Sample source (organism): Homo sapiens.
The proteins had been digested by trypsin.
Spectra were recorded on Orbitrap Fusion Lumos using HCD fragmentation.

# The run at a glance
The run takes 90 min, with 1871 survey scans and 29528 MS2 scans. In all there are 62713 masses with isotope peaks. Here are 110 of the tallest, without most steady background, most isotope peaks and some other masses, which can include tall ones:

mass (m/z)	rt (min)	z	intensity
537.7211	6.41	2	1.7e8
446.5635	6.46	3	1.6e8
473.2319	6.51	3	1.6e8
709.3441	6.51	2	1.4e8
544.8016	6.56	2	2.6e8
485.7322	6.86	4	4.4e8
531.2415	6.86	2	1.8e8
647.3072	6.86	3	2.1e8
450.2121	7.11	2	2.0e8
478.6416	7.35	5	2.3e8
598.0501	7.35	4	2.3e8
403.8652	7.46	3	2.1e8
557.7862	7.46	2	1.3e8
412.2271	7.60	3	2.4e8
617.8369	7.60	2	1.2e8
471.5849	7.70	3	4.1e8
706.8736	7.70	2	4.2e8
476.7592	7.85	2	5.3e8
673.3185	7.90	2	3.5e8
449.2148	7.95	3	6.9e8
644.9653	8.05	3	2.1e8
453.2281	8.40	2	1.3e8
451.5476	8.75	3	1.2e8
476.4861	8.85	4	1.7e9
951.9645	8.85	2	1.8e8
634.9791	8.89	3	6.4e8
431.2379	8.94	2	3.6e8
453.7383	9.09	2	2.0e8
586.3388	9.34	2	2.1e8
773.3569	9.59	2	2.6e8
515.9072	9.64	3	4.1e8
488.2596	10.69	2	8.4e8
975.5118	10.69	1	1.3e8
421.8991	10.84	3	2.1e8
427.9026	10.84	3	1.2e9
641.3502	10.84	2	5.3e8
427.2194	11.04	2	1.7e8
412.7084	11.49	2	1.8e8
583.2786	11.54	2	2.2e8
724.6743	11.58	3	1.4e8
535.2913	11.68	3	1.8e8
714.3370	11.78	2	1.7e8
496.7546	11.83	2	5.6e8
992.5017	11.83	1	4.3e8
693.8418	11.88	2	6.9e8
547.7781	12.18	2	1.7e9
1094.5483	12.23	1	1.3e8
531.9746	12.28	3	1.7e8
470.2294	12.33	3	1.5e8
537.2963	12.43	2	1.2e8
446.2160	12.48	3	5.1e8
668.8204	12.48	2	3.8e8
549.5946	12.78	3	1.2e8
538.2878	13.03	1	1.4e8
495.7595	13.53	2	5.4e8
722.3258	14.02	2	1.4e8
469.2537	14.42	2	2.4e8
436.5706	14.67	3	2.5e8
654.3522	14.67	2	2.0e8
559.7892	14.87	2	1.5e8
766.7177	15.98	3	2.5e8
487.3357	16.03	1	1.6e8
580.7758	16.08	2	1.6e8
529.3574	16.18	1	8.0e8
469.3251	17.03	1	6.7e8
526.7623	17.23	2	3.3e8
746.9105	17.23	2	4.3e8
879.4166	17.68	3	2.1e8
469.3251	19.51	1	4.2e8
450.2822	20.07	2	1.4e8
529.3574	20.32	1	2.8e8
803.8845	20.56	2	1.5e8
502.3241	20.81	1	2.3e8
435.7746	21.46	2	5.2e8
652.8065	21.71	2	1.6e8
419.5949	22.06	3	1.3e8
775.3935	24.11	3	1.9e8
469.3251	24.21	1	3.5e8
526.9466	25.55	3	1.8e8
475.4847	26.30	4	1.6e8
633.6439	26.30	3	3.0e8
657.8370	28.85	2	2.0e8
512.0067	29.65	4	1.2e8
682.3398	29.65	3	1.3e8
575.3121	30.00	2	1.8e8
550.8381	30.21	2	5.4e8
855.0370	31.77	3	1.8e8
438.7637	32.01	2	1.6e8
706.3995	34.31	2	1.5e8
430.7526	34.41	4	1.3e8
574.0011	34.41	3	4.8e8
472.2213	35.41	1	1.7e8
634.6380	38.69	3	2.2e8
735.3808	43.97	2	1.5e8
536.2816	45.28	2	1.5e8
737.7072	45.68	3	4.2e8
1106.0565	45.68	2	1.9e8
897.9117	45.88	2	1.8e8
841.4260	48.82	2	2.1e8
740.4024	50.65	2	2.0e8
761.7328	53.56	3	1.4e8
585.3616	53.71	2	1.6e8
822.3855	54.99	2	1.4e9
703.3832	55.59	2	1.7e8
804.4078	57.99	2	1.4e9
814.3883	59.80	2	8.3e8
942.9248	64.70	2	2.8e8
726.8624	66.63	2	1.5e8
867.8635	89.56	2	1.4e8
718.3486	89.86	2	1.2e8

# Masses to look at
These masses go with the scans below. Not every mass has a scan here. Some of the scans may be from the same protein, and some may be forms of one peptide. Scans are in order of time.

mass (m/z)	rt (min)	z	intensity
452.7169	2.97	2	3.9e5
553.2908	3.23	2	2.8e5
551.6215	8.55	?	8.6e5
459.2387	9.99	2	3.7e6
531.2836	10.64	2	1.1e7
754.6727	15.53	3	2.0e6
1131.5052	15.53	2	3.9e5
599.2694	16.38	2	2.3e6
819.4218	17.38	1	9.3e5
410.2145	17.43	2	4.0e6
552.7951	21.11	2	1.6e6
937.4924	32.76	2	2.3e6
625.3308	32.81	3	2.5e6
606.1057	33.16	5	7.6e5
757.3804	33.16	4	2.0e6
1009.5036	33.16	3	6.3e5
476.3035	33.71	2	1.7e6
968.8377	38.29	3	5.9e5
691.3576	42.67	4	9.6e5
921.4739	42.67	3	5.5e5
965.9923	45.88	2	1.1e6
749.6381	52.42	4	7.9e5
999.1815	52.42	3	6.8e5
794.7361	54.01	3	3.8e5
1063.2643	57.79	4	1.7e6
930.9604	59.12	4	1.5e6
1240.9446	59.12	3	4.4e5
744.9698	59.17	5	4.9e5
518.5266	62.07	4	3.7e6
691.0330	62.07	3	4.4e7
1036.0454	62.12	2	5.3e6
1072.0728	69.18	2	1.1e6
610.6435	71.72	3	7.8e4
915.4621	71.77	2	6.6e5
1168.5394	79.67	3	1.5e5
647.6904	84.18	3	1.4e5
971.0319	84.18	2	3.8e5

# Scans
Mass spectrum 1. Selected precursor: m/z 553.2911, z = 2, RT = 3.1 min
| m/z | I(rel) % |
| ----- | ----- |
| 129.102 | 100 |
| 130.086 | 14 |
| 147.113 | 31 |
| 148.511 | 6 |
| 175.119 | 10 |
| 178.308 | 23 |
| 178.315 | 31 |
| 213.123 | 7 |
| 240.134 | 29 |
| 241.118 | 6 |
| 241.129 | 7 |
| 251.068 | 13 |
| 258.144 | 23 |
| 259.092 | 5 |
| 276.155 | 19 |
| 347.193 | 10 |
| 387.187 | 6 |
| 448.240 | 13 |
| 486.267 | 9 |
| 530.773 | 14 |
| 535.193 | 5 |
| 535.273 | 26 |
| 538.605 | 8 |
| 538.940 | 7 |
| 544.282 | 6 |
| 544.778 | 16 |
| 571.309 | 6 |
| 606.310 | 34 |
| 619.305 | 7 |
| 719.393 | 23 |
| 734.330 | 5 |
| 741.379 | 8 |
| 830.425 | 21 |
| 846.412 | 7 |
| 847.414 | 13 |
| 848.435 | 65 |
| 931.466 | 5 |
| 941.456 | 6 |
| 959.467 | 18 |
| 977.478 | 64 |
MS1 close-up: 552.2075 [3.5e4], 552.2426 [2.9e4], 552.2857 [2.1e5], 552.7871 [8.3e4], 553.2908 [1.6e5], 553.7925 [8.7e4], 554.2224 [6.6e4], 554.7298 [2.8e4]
Ions assigned:
147.113: y1
276.155: y2
347.193: y3
448.240: y4
535.273: y5
606.310: y6
719.393: y7
848.435: y8
977.478: y9
258.144: b2
387.187: b3
571.309: b5
830.425: b8
959.467: b9
129.102: y1-H2O
130.086: y1-NH3
240.134: b2-H2O
241.118: b2-NH3
741.379: b7-H2O
941.456: b9-H2O
544.282: precursor-H2O²⁺
544.778: precursor-NH3²⁺
259.092: int. EE
Putative peptide: KEELASTAEK
Certainty: high, 99%
From: DnaJ homolog subfamily C member 12 (DNAJC12, Q9UKB3)

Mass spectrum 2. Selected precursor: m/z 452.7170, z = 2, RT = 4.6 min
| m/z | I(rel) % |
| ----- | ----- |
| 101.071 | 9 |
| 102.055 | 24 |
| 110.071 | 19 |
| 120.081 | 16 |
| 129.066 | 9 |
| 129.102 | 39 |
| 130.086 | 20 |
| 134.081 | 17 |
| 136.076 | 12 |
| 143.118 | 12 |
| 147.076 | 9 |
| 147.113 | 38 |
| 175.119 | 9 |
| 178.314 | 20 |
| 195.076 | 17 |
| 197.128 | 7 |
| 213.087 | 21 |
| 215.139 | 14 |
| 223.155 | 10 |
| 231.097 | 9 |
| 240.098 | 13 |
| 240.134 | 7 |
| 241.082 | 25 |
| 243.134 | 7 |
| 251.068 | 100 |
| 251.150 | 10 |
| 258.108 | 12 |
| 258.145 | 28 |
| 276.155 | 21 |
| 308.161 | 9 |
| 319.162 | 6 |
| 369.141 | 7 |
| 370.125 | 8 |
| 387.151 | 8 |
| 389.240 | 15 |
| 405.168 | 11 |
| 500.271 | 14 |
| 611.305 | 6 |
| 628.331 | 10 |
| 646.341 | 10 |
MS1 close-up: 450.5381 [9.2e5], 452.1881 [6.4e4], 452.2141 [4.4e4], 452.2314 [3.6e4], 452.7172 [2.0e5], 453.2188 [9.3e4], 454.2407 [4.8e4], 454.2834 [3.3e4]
Ions assigned:
147.113: y1
276.155: y2
389.240: y3
646.341: y5
129.102: y1-H2O
130.086: y1-NH3
258.145: y2-H2O
500.271: y4-NH3
628.331: y5-H2O
241.082: b2-H2O
370.125: b3-H2O
102.055: a1
231.097: a2
369.141: int. EEQ-H2O
387.151: int. EEQ
101.071: immonium Q
Putative peptide: EEEQIEK
Certainty: fairly high, 95%
From: Microtubule-associated protein 2 (MAP2, P11137)

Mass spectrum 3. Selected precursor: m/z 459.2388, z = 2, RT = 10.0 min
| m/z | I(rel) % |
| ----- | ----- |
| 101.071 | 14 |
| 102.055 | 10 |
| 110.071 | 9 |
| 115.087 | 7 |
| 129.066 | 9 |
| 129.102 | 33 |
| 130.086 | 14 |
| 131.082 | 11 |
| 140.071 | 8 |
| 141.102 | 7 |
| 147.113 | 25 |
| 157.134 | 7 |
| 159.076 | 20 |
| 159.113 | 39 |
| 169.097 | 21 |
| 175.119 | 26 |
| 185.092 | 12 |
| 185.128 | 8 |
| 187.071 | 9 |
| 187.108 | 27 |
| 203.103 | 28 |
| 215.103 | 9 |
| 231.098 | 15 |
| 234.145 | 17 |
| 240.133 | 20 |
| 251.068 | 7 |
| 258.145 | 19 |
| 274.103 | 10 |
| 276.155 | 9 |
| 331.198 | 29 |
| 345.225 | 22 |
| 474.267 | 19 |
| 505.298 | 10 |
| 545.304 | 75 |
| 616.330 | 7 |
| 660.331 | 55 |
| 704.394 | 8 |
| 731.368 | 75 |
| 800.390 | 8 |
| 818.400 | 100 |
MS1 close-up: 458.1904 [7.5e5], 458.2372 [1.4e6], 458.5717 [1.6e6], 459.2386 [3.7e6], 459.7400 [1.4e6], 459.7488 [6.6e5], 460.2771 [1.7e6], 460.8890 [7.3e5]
Ions assigned:
175.119: y1
345.225: y3
474.267: y4
545.304: y5
660.331: y6
731.368: y7
818.400: y8
187.108: b2
258.145: b3
800.390: y8-H2O
169.097: b2-H2O
240.133: b3-H2O
159.113: a2
131.082: int. SA-CO
159.076: int. SA
187.071: int. AD
274.103: int. SAD
102.055: immonium E
Putative peptide: VSADAEVAR
Certainty: high, 99%
From: Microtubule-associated protein 2 (MAP2, P11137)

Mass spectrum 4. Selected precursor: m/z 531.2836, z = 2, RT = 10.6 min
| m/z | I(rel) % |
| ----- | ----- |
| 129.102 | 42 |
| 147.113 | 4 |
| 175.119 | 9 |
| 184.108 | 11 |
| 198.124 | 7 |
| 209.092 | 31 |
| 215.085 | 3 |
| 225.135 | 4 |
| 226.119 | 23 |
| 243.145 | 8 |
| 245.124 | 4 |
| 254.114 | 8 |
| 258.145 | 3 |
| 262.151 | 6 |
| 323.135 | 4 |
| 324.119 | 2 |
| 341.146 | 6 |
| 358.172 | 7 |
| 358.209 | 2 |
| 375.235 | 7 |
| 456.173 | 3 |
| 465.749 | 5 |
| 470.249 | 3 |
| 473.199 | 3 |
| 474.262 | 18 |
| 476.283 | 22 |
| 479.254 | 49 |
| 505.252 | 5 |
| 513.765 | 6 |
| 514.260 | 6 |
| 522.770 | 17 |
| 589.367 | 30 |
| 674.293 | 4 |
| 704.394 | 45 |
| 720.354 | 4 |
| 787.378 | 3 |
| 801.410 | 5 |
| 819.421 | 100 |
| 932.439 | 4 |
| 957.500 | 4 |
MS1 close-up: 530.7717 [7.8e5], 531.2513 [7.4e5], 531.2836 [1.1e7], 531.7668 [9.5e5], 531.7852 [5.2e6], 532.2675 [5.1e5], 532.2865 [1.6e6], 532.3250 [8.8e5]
Ions assigned:
175.119: y1
262.151: y2
375.235: y3
476.283: y4
589.367: y5
704.394: y6
819.421: y7
474.262: y8²⁺
243.145: b2
358.172: b3
473.199: b4
245.124: y2-NH3
358.209: y3-NH3
801.410: y7-H2O
465.749: y8-NH3²⁺
225.135: b2-H2O
226.119: b2-NH3
341.146: b3-NH3
456.173: b4-NH3
522.770: precursor-NH3²⁺
Putative peptide: NKDDLTLSR
Certainty: high, 99%
From: Microtubule-associated protein 2 (MAP2, P11137)

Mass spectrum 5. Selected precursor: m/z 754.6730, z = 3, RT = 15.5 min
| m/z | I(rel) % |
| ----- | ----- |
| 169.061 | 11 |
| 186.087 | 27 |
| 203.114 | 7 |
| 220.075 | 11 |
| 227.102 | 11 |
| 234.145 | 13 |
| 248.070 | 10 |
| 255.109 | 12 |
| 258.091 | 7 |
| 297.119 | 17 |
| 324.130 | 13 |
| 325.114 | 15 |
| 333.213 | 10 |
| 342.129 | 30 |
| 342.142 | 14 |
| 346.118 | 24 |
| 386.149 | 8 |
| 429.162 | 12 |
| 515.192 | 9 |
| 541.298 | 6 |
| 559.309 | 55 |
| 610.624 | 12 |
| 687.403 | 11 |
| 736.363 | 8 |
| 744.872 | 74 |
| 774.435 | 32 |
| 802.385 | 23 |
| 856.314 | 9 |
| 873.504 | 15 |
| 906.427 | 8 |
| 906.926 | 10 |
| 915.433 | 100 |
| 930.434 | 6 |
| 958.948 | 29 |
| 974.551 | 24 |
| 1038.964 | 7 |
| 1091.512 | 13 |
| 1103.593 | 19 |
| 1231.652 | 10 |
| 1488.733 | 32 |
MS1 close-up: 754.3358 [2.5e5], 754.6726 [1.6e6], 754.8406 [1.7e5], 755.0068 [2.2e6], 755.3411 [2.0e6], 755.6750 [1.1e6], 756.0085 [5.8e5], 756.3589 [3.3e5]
Ions assigned:
234.145: y2
333.213: y3
559.309: y5
687.403: y6
774.435: y7
873.504: y8
974.551: y9
1103.593: y10
1231.652: y11
1488.733: y13
744.872: y13²⁺
802.385: y14²⁺
915.433: y16²⁺
958.948: y17²⁺
1038.964: y18²⁺
186.087: b2
346.118: b3
541.298: y5-H2O
736.363: y13-NH3²⁺
906.427: y16-H2O²⁺
906.926: y16-NH3²⁺
169.061: b2-NH3
220.075: int. C[Carbamidomethyl]S-CO
227.102: int. PE
248.070: int. C[Carbamidomethyl]S
258.091: int. PC[Carbamidomethyl]
342.129: int. PED
386.149: int. PC[Carbamidomethyl]Q
429.162: int. SPED
515.192: int. PC[Carbamidomethyl]QE
Putative peptide: ANC[Carbamidomethyl]SPEDPC[Carbamidomethyl]QETVSKPEVSK
Certainty: high, 99%
From: Proline-rich transmembrane protein 2 (PRRT2, Q7Z6L0)

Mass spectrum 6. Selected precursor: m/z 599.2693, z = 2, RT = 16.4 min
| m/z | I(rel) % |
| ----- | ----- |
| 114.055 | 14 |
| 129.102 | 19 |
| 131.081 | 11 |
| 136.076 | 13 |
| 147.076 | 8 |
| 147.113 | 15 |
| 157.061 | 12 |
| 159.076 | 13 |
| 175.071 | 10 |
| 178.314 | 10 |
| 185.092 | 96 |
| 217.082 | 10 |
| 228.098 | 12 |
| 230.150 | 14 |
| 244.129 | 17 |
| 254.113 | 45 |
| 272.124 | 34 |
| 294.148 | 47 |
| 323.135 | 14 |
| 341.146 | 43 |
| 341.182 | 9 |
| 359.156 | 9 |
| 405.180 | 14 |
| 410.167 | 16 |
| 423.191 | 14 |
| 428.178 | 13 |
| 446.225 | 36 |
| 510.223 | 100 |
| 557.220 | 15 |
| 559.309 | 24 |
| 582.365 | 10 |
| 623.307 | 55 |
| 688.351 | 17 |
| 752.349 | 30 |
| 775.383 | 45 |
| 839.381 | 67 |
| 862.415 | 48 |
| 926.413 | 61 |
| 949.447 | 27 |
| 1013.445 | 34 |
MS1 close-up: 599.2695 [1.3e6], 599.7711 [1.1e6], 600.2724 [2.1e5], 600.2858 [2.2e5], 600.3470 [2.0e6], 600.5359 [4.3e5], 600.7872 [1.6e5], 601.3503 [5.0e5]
Ions assigned:
147.113: y1
294.148: y2
423.191: y3
510.223: y4
623.307: y5
752.349: y6
839.381: y7
926.413: y8
1013.445: y9
114.055: b1
185.092: b2
272.124: b3
359.156: b4
129.102: y1-H2O
230.150: y2-CH4SO
405.180: y3-H2O
446.225: y4-CH4SO
559.309: y5-CH4SO
688.351: y6-CH4SO
775.383: y7-CH4SO
862.415: y8-CH4SO
949.447: y9-CH4SO
254.113: b3-H2O
341.146: b4-H2O
428.178: b5-H2O
557.220: b6-H2O
244.129: a3
131.081: int. AS-CO
147.076: int. SS-CO
157.061: int. SS-H2O
159.076: int. AS
175.071: int. SS
217.082: int. SE
Putative peptide: [Acetyl]-AASSSEISEM[Oxidation]K
Certainty: high, 99%
From: Proline-rich transmembrane protein 2 (PRRT2, Q7Z6L0)

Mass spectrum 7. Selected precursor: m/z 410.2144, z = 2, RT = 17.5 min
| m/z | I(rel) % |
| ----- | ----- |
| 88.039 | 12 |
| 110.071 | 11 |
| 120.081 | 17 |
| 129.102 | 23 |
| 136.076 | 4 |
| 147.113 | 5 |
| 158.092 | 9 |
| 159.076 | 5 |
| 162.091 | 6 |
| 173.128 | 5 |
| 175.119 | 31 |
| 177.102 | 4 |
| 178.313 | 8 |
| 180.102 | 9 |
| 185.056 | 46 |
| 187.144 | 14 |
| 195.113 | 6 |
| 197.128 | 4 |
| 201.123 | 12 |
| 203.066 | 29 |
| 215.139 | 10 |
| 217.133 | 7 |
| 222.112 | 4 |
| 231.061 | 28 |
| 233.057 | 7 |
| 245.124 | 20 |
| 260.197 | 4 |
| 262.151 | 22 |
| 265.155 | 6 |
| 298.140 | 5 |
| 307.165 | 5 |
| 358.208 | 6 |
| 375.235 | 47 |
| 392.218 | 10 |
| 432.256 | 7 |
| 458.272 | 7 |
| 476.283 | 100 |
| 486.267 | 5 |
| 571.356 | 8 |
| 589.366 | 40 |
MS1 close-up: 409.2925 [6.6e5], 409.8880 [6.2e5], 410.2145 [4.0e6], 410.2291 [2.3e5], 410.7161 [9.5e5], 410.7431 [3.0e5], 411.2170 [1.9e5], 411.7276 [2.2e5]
Relative to scan 4, this peptide measures about 242.14 Da lighter. The peaks in common include that scan's y1, y2, y3, y4 and y5. Shifted by that mass: that scan's b4 to 231.061 (b2 here).
Ions assigned:
175.119: y1
262.151: y2
375.235: y3
476.283: y4
589.366: y5
231.061: b2
158.092: y1-NH3
245.124: y2-NH3
358.208: y3-NH3
458.272: y4-H2O
571.356: y5-H2O
88.039: a1
203.066: a2
173.128: int. LS-CO
187.144: int. LT-CO
197.128: int. LT-H2O
201.123: int. LS
215.139: int. LT
Putative peptide: DDLTLSR
Certainty: high, 99%
From: Microtubule-associated protein 2 (MAP2, P11137)

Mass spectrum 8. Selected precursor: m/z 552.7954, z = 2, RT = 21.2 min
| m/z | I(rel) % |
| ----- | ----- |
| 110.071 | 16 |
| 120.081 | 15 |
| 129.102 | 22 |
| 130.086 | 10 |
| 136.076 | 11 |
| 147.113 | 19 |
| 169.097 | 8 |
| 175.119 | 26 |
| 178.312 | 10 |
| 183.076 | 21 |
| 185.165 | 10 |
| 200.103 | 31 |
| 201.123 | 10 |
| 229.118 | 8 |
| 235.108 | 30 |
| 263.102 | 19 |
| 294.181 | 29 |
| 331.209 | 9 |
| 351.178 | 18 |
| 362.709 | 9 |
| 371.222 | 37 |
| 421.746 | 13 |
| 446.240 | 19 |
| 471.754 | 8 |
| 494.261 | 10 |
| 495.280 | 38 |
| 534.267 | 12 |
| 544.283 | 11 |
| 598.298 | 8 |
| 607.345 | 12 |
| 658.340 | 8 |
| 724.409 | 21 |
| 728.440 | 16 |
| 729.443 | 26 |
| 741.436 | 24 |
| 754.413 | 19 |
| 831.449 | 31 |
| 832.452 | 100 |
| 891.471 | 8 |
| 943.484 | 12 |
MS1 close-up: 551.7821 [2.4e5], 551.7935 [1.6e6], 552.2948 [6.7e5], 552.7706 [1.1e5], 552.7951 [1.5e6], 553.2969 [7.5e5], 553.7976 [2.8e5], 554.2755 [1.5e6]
Ions assigned: no assignments
Putative peptide: not identified

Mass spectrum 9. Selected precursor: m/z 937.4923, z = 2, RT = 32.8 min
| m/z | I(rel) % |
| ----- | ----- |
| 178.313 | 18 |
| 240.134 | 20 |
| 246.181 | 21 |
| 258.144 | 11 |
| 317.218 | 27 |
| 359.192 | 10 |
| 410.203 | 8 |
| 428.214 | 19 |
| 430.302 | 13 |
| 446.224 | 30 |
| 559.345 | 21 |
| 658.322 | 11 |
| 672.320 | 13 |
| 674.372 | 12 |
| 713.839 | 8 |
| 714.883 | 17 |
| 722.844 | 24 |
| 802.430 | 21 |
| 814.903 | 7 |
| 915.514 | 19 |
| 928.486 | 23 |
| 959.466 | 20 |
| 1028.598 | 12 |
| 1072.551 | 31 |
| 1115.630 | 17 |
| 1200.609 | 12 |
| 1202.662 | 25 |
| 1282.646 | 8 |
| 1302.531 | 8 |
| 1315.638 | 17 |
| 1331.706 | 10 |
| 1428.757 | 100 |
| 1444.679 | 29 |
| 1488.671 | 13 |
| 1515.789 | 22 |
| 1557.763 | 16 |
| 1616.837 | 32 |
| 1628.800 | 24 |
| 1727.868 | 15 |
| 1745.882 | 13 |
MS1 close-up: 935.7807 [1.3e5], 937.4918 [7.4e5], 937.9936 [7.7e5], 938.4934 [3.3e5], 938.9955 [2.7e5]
Ions assigned:
246.181: y2
317.218: y3
430.302: y4
559.345: y5
674.372: y6
802.430: y7
915.514: y8
1028.598: y9
1115.630: y10
1202.662: y11
1331.706: y12
1428.757: y13
714.883: y13²⁺
1515.789: y14
1616.837: y15
1745.882: y16
258.144: b2
359.192: b3
446.224: b4
672.320: b6
959.466: b9
1072.551: b10
1200.609: b11
1315.638: b12
658.322: b12²⁺
1444.679: b13
722.844: b13²⁺
1557.763: b14
1628.800: b15
814.903: b15²⁺
1727.868: b16
240.134: b2-H2O
428.214: b4-H2O
713.839: b13-H2O²⁺
928.486: precursor-H2O²⁺
Putative peptide: KETSPESSLIQDEIAVK
Certainty: high, 99%
From: Microtubule-associated protein 2 (MAP2, P11137)

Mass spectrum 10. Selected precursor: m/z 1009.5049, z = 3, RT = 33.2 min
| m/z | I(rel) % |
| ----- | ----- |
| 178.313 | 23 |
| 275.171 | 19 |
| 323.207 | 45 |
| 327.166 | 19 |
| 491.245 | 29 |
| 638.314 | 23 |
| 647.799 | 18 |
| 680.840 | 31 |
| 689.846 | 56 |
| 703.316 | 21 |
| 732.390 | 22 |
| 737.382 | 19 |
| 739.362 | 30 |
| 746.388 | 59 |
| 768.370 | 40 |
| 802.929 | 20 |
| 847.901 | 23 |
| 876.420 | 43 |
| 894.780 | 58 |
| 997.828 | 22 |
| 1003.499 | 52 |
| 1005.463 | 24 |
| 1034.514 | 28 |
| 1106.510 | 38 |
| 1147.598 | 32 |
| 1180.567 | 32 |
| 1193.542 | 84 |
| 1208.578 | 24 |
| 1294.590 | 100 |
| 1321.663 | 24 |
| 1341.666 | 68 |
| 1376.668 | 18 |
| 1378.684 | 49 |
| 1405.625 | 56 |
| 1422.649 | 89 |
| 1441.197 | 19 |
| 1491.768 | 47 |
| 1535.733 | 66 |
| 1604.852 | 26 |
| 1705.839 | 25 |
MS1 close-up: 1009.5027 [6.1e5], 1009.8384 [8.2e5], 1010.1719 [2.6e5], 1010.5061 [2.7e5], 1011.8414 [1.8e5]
Ions assigned:
275.171: y2
491.245: y4
638.314: y5
739.362: y6
876.420: y7
1005.463: y8
1106.510: y9
1193.542: y10
1294.590: y11
647.799: y11²⁺
1422.649: y12
1535.733: y13
768.370: y13²⁺
1705.839: y15
1180.567: y21²⁺
1341.666: y24²⁺
894.780: y24³⁺
1208.578: b11
1321.663: b12
1378.684: b13
689.846: b13²⁺
1491.768: b14
746.388: b14²⁺
1604.852: b15
802.929: b15²⁺
1376.668: b25²⁺
1405.625: y12-NH3
703.316: y12-NH3²⁺
327.166: b3-H2O
680.840: b13-H2O²⁺
737.382: b14-H2O²⁺
1003.499: precursor-H2O³⁺
323.207: int. KPP
Putative peptide: ESKPPKPADEEIGIIQTSTEHTFSEQK
Certainty: high, 99%
From: Microtubule-associated protein 2 (MAP2, P11137)

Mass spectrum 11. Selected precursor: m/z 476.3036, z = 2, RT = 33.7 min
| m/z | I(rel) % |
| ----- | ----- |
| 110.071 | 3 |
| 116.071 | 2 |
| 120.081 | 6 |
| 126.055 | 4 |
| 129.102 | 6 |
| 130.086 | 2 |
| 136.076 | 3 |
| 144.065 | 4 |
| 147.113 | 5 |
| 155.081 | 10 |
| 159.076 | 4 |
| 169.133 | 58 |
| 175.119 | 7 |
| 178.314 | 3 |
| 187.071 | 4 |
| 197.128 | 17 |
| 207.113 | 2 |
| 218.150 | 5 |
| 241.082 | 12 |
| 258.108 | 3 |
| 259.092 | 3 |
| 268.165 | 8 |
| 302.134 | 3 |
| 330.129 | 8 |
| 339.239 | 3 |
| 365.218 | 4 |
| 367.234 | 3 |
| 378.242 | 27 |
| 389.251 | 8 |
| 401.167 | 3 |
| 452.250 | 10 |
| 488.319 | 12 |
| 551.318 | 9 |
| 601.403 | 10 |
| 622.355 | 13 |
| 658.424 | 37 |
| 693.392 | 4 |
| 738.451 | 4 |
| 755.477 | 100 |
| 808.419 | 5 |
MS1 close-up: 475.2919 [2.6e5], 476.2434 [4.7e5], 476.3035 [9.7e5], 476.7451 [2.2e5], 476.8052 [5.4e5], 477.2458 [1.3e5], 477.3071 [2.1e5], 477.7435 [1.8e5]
Ions assigned: no assignments
Putative peptide: none found

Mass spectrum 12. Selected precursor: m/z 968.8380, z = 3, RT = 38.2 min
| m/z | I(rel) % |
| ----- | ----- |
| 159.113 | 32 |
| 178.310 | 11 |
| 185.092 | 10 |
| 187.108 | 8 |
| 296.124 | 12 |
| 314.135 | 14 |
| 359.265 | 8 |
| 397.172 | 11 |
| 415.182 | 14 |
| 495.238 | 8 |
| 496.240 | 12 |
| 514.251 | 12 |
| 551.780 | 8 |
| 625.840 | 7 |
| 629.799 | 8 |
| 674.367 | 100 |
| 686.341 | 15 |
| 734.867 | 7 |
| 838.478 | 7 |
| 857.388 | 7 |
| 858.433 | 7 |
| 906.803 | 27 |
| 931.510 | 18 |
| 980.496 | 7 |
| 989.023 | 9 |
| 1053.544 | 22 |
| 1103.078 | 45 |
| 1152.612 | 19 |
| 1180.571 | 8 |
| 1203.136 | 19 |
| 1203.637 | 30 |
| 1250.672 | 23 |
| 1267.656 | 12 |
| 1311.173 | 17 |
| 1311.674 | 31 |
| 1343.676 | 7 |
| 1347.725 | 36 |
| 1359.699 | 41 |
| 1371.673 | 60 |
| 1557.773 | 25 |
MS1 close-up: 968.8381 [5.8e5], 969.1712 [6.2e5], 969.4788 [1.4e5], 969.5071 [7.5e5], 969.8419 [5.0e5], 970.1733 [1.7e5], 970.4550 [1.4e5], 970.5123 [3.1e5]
Ions assigned:
359.265: y3
838.478: y7
1250.672: y11
625.840: y11²⁺
1347.725: y12
674.367: y12²⁺
931.510: y17²⁺
989.023: y18²⁺
1053.544: y19²⁺
1103.078: y20²⁺
1152.612: y21²⁺
1203.136: y22²⁺
1267.656: y23²⁺
1311.173: y24²⁺
1359.699: y25²⁺
906.803: y25³⁺
187.108: b2
1557.773: b15
159.113: a2
185.092: int. PS
296.124: int. PSE-H2O
314.135: int. PSE
415.182: int. PSET
514.251: int. PSETV
1203.637: y22²⁺ isotope
1311.674: y24²⁺ isotope
Putative peptide: SVPSETVVEDSRTGLPPVTDENHVIVK
Certainty: high, 99%
From: Microtubule-associated protein 2 (MAP2, P11137)

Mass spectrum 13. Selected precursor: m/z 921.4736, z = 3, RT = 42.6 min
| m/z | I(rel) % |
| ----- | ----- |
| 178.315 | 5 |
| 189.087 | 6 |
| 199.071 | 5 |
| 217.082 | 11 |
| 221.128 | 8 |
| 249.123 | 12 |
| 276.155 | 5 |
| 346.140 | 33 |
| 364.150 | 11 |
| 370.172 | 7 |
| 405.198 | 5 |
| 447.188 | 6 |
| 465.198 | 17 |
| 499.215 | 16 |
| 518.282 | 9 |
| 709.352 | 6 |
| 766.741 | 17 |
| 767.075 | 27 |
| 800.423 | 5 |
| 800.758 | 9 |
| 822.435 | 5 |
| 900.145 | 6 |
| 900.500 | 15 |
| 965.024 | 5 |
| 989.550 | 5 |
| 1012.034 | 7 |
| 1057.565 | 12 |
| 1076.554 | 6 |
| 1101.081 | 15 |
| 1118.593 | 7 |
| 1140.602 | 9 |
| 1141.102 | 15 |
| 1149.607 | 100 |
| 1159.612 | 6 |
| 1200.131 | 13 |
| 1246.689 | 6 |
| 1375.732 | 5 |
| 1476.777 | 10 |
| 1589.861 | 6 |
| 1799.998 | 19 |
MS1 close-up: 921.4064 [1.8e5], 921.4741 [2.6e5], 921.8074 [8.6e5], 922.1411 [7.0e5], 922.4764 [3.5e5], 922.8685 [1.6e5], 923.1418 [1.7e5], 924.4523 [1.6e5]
Ions assigned:
276.155: y2
405.198: y3
518.282: y4
989.550: y8
1118.593: y9
1246.689: y10
1375.732: y11
1476.777: y12
1589.861: y13
1799.998: y15
900.500: y15²⁺
965.024: y16²⁺
1057.565: y18²⁺
1101.081: y19²⁺
1149.607: y20²⁺
1200.131: y21²⁺
800.423: y21³⁺
217.082: b2
364.150: b3
465.198: b4
1140.602: y20-H2O²⁺
1141.102: y20-NH3²⁺
199.071: b2-H2O
346.140: b3-H2O
447.188: b4-H2O
189.087: a2
221.128: int. TF-CO
249.123: int. TF
370.172: int. PSGQ
499.215: int. PSGQE
800.758: y21³⁺ isotope
Putative peptide: DTFTPSGQEPILTEKETELKLEEK
Certainty: high, 99%
From: Microtubule-associated protein 2 (MAP2, P11137)

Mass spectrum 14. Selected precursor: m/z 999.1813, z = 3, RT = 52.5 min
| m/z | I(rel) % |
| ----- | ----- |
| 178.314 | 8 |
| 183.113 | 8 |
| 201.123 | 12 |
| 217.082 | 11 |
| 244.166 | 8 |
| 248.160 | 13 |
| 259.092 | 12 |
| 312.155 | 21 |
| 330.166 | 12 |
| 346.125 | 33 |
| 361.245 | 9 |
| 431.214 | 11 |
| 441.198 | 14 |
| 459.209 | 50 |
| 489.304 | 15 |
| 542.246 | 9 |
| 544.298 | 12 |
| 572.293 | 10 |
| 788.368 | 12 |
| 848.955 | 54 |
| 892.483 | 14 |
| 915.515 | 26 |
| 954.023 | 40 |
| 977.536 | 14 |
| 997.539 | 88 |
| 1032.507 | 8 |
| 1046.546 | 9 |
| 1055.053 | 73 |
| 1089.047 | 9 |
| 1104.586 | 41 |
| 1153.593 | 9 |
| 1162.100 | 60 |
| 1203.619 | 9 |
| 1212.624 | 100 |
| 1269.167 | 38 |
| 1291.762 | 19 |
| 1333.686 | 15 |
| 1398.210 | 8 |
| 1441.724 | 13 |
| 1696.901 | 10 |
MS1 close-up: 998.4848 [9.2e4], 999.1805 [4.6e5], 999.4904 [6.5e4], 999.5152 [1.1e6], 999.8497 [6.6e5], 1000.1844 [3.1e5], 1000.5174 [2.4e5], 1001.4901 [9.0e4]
Ions assigned:
248.160: y2
361.245: y3
489.304: y5
915.515: y9
1696.901: y15
848.955: y15²⁺
954.023: y17²⁺
997.539: y18²⁺
1055.053: y19²⁺
1104.586: y20²⁺
1162.100: y21²⁺
1212.624: y22²⁺
1269.167: y23²⁺
1333.686: y24²⁺
1398.210: y25²⁺
1441.724: y26²⁺
201.123: b2
330.166: b3
459.209: b4
572.293: b5
788.368: b7
1046.546: y19-NH3²⁺
1153.593: y21-NH3²⁺
1203.619: y22-H2O²⁺
183.113: b2-H2O
312.155: b3-H2O
441.198: b4-H2O
1032.507: b18-NH3²⁺
431.214: a4
544.298: a5
217.082: int. SE
259.092: int. EE
346.125: int. SEE
Putative peptide: ISEELTDVDSPLPHYRVEPSLEGALTK
Certainty: high, 99%
From: Ermin (ERMN, Q8TAM6)

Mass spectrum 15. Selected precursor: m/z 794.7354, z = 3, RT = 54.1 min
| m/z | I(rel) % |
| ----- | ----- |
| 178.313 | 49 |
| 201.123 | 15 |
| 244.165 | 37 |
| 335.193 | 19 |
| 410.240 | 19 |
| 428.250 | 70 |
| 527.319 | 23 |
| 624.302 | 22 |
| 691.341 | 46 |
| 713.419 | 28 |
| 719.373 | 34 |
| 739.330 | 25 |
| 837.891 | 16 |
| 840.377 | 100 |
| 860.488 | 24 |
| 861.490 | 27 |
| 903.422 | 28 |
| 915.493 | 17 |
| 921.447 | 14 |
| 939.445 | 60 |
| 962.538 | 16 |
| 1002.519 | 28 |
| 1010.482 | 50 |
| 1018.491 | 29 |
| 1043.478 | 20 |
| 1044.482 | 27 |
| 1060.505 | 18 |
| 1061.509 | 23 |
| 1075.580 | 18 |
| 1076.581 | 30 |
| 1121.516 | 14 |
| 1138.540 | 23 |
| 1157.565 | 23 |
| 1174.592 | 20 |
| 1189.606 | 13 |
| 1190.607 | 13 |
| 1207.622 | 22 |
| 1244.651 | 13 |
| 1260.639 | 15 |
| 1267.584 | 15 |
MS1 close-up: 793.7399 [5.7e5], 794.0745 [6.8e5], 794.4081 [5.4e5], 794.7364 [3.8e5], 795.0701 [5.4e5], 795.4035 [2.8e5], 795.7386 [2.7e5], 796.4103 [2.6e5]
Ions assigned:
335.193: y3
624.302: y6
739.330: y7
840.377: y8
939.445: y9
1010.482: y10
1138.540: y11
1267.584: y12
719.373: b6
915.493: b8
1002.519: b9
1244.651: b11
1121.516: y11-NH3
Putative peptide: LKQDSFPVSLEQAVTDSAMTSK
Certainty: high, 99%
From: Microtubule-associated protein 2 (MAP2, P11137)

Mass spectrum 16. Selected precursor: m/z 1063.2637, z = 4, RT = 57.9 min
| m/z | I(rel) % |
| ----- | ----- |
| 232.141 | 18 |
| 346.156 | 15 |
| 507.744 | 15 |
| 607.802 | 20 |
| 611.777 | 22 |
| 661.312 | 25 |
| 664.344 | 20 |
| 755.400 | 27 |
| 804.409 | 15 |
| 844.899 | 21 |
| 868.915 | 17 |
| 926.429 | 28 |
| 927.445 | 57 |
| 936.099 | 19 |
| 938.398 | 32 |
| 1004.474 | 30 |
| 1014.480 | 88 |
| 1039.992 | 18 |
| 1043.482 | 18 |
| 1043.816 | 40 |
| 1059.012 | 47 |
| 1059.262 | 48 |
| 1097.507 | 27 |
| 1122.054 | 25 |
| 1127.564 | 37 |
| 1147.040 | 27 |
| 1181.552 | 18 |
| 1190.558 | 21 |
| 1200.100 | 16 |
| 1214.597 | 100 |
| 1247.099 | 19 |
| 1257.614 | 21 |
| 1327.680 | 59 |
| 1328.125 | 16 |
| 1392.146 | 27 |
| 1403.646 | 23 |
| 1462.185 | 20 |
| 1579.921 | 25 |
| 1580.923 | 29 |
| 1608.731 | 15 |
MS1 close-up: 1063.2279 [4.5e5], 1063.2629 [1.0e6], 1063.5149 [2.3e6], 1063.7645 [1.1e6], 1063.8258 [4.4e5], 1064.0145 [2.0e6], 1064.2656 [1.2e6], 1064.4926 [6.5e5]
Ions assigned:
232.141: y2
755.400: y6
927.445: y8
1014.480: y9
507.744: y9²⁺
1127.564: y10
1214.597: y11
607.802: y11²⁺
1327.680: y12
664.344: y12²⁺
1122.054: y21²⁺
1200.100: y23²⁺
1257.614: y24²⁺
938.398: b8
611.777: b11²⁺
661.312: b12²⁺
1608.731: b15
868.915: b16²⁺
926.429: b17²⁺
1004.474: b19²⁺
1039.992: b20²⁺
1097.507: b21²⁺
1147.040: b22²⁺
1190.558: b23²⁺
1247.099: b24²⁺
1462.185: b28²⁺
1181.552: b23-H2O²⁺
1403.646: b27-H2O²⁺
1059.012: precursor-NH3⁴⁺
1059.262: precursor-NH3⁴⁺ isotope
Putative peptide: DEERHVGDLGNVTADKDGVADVSIEDSVISLSGDHC[Carbamidomethyl]IIGR
Certainty: fairly high, 90%
From: Superoxide dismutase [Cu-Zn] (SOD1, P00441)

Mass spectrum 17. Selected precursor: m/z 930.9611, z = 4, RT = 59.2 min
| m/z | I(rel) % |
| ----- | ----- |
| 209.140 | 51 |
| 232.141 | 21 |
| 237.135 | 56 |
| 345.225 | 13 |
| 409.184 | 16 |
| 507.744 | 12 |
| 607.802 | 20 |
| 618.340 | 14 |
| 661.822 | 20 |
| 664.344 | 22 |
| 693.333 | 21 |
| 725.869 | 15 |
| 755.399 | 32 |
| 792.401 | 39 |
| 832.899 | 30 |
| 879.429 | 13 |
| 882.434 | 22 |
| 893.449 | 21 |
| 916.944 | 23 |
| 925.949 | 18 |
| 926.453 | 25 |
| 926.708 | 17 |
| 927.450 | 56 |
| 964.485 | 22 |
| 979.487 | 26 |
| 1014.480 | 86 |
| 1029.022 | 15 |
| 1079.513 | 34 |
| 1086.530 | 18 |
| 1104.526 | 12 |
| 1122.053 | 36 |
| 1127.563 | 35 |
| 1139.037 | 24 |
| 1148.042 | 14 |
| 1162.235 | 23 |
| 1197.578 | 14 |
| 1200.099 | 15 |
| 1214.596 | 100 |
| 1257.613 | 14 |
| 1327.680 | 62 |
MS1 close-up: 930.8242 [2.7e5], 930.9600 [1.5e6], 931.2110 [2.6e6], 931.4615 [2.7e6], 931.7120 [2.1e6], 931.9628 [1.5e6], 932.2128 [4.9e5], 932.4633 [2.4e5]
Compared with scan 16, this peptide measures about 529.21 Da lighter. The peaks in common include scan 16's y10, y11, y11²⁺, y12, y12²⁺, y21²⁺, y23²⁺ and y24²⁺. Shifted by that mass, divided by the ion's charge: scan 16's b8 to 409.184 (b4 here), b15 to 1079.513 (b11 here), b17²⁺ to 661.822 (b13²⁺ here), b21²⁺ to 832.899 (b17²⁺ here), b22²⁺ to 882.434 (b18²⁺ here).
Ions assigned:
232.141: y2
345.225: y3
618.340: y5
755.399: y6
927.450: y8
1014.480: y9
507.744: y9²⁺
1127.563: y10
1214.596: y11
607.802: y11²⁺
1327.680: y12
664.344: y12²⁺
879.429: y16²⁺
979.487: y18²⁺
1029.022: y19²⁺
1086.530: y20²⁺
1122.053: y21²⁺
1200.099: y23²⁺
1257.613: y24²⁺
1162.235: y34³⁺
237.135: b2
409.184: b4
693.333: b7
792.401: b8
893.449: b9
964.485: b10
1079.513: b11
661.822: b13²⁺
832.899: b17²⁺
882.434: b18²⁺
925.949: b19²⁺
1104.526: b22²⁺
1148.042: b23²⁺
1197.578: b24²⁺
916.944: b19-H2O²⁺
1139.037: b23-H2O²⁺
209.140: a2
926.453: precursor-H2O⁴⁺
926.708: precursor-NH3⁴⁺
Putative peptide: HVGDLGNVTADKDGVADVSIEDSVISLSGDHC[Carbamidomethyl]IIGR
Certainty: high, 99%
From: Superoxide dismutase [Cu-Zn] (SOD1, P00441)

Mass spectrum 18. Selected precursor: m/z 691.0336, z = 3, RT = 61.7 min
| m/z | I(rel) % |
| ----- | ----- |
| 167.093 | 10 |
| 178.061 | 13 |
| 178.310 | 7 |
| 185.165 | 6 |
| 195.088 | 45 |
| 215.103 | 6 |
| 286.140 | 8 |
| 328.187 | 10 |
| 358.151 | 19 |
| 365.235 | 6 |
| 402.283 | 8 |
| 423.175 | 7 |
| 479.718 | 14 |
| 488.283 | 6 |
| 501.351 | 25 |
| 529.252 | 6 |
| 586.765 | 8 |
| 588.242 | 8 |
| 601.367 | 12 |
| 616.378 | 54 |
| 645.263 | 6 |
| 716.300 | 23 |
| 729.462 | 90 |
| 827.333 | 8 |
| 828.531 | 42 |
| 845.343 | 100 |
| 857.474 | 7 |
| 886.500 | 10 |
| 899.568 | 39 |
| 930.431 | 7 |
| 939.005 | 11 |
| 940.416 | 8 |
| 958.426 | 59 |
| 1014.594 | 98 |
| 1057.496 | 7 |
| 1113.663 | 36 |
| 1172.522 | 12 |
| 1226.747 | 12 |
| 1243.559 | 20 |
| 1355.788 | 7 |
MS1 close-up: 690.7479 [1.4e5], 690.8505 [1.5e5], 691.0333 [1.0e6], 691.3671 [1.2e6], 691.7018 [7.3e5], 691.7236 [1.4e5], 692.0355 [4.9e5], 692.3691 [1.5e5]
Ions assigned:
402.283: y3
501.351: y4
616.378: y5
729.462: y6
365.235: y6²⁺
828.531: y7
899.568: y8
1014.594: y9
1113.663: y10
1226.747: y11
1355.788: y12
857.474: y16²⁺
939.005: y17²⁺
195.088: b2
358.151: b3
588.242: b5
645.263: b6
716.300: b7
845.343: b8
423.175: b8²⁺
958.426: b9
479.718: b9²⁺
1057.496: b10
529.252: b10²⁺
1172.522: b11
586.765: b11²⁺
1243.559: b12
827.333: b8-H2O
940.416: b9-H2O
167.093: a2
930.431: a9
215.103: int. VD
286.140: int. VDA
328.187: int. LVD
Putative peptide: GHYTEGAELVDAVLDVVRK
Certainty: high, 99%
From: Tubulin beta-4A chain (TUBB4A, P04350) (or a close relative)

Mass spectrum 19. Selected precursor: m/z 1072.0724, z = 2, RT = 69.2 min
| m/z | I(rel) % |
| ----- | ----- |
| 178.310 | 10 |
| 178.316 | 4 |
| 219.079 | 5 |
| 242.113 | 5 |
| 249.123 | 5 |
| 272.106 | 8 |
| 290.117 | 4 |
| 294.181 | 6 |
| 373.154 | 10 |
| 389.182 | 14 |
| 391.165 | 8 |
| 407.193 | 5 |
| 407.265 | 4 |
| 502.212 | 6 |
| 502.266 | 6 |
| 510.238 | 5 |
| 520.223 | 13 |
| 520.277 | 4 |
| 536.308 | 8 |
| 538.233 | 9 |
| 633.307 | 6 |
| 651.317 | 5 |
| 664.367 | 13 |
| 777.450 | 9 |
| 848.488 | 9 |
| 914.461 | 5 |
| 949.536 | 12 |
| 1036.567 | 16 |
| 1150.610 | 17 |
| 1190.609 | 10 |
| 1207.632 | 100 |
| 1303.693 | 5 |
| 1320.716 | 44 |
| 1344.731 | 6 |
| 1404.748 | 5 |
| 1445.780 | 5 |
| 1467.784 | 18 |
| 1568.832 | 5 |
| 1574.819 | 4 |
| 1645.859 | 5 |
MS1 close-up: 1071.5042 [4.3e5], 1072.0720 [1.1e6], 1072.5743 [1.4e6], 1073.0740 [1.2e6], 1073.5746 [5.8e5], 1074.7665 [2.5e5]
Ions assigned:
294.181: y2
407.265: y3
536.308: y4
664.367: y5
777.450: y6
848.488: y7
949.536: y8
1036.567: y9
1150.610: y10
1207.632: y11
1320.716: y12
1467.784: y13
1568.832: y14
1190.609: y11-NH3
1303.693: y12-NH3
249.123: int. TF
Putative peptide: GLKMAATFIGNSTAIQELFK at M+3
Certainty: fairly high, 90%
From: Tubulin beta-4A chain (TUBB4A, P04350)

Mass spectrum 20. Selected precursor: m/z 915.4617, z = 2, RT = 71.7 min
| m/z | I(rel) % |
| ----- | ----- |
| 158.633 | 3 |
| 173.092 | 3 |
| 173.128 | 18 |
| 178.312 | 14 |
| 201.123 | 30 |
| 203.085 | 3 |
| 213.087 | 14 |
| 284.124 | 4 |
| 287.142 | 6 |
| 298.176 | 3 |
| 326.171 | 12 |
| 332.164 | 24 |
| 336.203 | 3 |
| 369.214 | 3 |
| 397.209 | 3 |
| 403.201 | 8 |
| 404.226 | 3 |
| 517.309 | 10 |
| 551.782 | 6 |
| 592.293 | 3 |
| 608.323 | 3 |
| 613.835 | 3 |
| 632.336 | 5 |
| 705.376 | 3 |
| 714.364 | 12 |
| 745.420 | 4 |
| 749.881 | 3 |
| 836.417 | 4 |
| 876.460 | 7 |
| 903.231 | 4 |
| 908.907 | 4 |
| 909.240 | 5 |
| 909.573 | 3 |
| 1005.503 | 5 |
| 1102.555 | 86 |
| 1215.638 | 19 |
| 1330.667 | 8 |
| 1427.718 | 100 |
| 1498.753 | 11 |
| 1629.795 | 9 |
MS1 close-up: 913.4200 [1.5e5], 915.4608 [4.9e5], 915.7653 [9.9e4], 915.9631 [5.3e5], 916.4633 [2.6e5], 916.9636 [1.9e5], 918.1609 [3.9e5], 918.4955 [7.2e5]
Ions assigned:
404.226: y4
517.309: y5
632.336: y6
745.420: y7
876.460: y8
1005.503: y9
1102.555: y10
551.782: y10²⁺
1215.638: y11
608.323: y11²⁺
1330.667: y12
1427.718: y13
714.364: y13²⁺
1498.753: y14
749.881: y14²⁺
1629.795: y15
201.123: b2
332.164: b3
403.201: b4
173.128: a2
203.085: int. MA
213.087: int. PD
284.124: int. APD
326.171: int. PDL
397.209: int. APDL
Putative peptide: TVMAPDLPEMLDLAGTR
Certainty: high, 99%
From: Microtubule-associated protein 2 (MAP2, P11137)

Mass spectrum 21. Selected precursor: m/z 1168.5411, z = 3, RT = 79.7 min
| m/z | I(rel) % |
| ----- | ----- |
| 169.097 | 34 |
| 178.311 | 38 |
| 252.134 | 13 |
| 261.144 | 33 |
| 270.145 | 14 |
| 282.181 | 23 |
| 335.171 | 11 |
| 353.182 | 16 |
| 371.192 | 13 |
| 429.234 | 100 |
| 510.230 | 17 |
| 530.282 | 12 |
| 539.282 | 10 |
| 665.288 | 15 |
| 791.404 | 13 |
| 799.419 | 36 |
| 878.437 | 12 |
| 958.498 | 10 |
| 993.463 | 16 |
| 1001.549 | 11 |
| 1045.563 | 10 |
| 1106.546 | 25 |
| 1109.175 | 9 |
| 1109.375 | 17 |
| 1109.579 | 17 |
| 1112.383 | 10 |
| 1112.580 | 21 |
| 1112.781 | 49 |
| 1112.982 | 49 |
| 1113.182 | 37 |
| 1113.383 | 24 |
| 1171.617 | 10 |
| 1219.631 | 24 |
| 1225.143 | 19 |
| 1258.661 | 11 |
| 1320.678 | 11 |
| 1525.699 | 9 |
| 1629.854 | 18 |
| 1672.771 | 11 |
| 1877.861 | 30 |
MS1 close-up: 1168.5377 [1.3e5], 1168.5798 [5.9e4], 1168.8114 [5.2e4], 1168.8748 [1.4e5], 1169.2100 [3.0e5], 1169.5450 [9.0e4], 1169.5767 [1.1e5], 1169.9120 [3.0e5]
Ions assigned:
261.144: y2
429.234: y4
530.282: y5
799.419: y8
510.230: b5
791.404: b8
878.437: b9
993.463: b10
1106.546: b11
1219.631: b12
1320.678: b13
252.134: int. PAT-H2O
270.145: int. PAT
282.181: int. PLA
371.192: int. PATT
539.282: int. PATTPA
Putative peptide: GHDLSPLASDILTNTSGSMDEGDDYLPATTPALE
Certainty: fairly high, 90%
From: Microtubule-associated protein 2 (MAP2, P11137)

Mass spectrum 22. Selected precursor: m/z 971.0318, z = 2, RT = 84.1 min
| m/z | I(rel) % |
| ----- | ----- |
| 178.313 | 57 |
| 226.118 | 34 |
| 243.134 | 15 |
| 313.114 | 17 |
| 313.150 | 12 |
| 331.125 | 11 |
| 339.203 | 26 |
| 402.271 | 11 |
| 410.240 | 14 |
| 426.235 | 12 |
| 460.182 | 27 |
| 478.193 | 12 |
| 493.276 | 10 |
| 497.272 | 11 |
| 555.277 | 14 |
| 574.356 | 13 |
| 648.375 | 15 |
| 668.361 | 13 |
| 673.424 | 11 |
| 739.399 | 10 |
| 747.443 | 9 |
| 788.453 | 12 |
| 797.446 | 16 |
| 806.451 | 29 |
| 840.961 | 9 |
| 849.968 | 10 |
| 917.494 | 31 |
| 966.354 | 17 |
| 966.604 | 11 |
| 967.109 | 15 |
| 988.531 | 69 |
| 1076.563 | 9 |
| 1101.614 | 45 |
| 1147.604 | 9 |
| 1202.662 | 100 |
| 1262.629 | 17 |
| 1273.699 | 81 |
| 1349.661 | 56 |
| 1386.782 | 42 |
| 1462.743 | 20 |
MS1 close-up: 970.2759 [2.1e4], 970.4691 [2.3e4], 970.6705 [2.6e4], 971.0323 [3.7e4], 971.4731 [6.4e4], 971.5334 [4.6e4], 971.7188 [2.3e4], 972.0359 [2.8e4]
Ions assigned:
402.271: y4
574.356: y6
673.424: y7
788.453: y8
917.494: y9
988.531: y10
1101.614: y11
1202.662: y12
1273.699: y13
1386.782: y14
806.451: y16²⁺
849.968: y17²⁺
243.134: b2
555.277: b5
668.361: b6
739.399: b7
797.446: y16-H2O²⁺
840.961: y17-H2O²⁺
226.118: int. PQ
313.150: int. SPQ
339.203: int. PQL
410.240: int. PQLA
426.235: int. SPQL
Putative peptide: LESPQLATLAEDVTAALAK
Certainty: high, 99%
From: Microtubule-associated protein 2 (MAP2, P11137)

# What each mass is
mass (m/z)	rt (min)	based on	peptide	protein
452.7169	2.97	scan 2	EEEQIEK	MAP2
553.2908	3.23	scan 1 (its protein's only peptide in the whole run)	KEELASTAEK	DNAJC12 (rests on one peptide)
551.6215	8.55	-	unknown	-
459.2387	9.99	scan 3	VSADAEVAR	MAP2
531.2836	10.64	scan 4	NKDDLTLSR	MAP2
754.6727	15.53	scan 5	ANC[Carbamidomethyl]SPEDPC[Carbamidomethyl]QETVSKPEVSK	PRRT2
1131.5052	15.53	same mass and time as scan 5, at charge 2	ANC[Carbamidomethyl]SPEDPC[Carbamidomethyl]QETVSKPEVSK	PRRT2
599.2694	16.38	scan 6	[Acetyl]-AASSSEISEM[Oxidation]K	PRRT2
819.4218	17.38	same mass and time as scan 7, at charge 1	DDLTLSR	MAP2
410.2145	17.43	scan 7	DDLTLSR	MAP2
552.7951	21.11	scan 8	unknown	-
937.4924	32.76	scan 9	KETSPESSLIQDEIAVK	MAP2
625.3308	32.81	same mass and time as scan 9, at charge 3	KETSPESSLIQDEIAVK	MAP2
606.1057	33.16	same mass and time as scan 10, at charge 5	ESKPPKPADEEIGIIQTSTEHTFSEQK	MAP2
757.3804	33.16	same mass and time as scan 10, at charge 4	ESKPPKPADEEIGIIQTSTEHTFSEQK	MAP2
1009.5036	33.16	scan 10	ESKPPKPADEEIGIIQTSTEHTFSEQK	MAP2
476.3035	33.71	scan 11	unknown	-
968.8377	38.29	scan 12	SVPSETVVEDSRTGLPPVTDENHVIVK	MAP2
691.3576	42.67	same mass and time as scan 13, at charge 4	DTFTPSGQEPILTEKETELKLEEK	MAP2
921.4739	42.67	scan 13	DTFTPSGQEPILTEKETELKLEEK	MAP2
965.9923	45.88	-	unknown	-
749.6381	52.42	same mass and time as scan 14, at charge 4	ISEELTDVDSPLPHYRVEPSLEGALTK	ERMN
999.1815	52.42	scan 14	ISEELTDVDSPLPHYRVEPSLEGALTK	ERMN
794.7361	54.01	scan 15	LKQDSFPVSLEQAVTDSAMTSK	MAP2
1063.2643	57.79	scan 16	DEERHVGDLGNVTADKDGVADVSIEDSVISLSGDHC[Carbamidomethyl]IIGR	SOD1
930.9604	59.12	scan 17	HVGDLGNVTADKDGVADVSIEDSVISLSGDHC[Carbamidomethyl]IIGR	SOD1
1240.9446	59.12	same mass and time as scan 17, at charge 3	HVGDLGNVTADKDGVADVSIEDSVISLSGDHC[Carbamidomethyl]IIGR	SOD1
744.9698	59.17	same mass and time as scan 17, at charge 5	HVGDLGNVTADKDGVADVSIEDSVISLSGDHC[Carbamidomethyl]IIGR	SOD1
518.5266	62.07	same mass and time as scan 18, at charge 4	GHYTEGAELVDAVLDVVRK	TUBB4A (or a close relative)
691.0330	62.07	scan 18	GHYTEGAELVDAVLDVVRK	TUBB4A (or a close relative)
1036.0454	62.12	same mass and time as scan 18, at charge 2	GHYTEGAELVDAVLDVVRK	TUBB4A (or a close relative)
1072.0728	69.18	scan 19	GLKMAATFIGNSTAIQELFK at M+3	TUBB4A
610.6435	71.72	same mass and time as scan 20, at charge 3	TVMAPDLPEMLDLAGTR	MAP2
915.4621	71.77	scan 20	TVMAPDLPEMLDLAGTR	MAP2
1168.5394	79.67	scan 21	GHDLSPLASDILTNTSGSMDEGDDYLPATTPALE	MAP2
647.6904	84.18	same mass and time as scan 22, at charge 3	LESPQLATLAEDVTAALAK	MAP2
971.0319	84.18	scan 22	LESPQLATLAEDVTAALAK	MAP2

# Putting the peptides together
- Scans 2, 3, 4, 7, 9, 10, 12, 13, 15, 20, 21 and 22: 12 peptides of Microtubule-associated protein 2 (MAP2, P11137). These scans cover residues 424-447, 459-485, 494-515, 677-685, 721-754, 765-771, 800-816, 822-830, 833-859, 1152-1168 and 1806-1824 of its 1827 residues.
- Scans 5 and 6: 2 peptides of Proline-rich transmembrane protein 2 (PRRT2, Q7Z6L0). These scans cover residues 2-12 and 97-116 of its 340 residues.
- Scans 16 and 17: 2 peptides of Superoxide dismutase [Cu-Zn] (SOD1, P00441). These scans cover residues 77-116 of its 154 residues.
- Scans 18 and 19: 2 peptides of Tubulin beta-4A chain (TUBB4A, P04350). These scans cover residues 104-122 and 360-379 of its 444 residues. 1 of the peptides could also come from a close relative.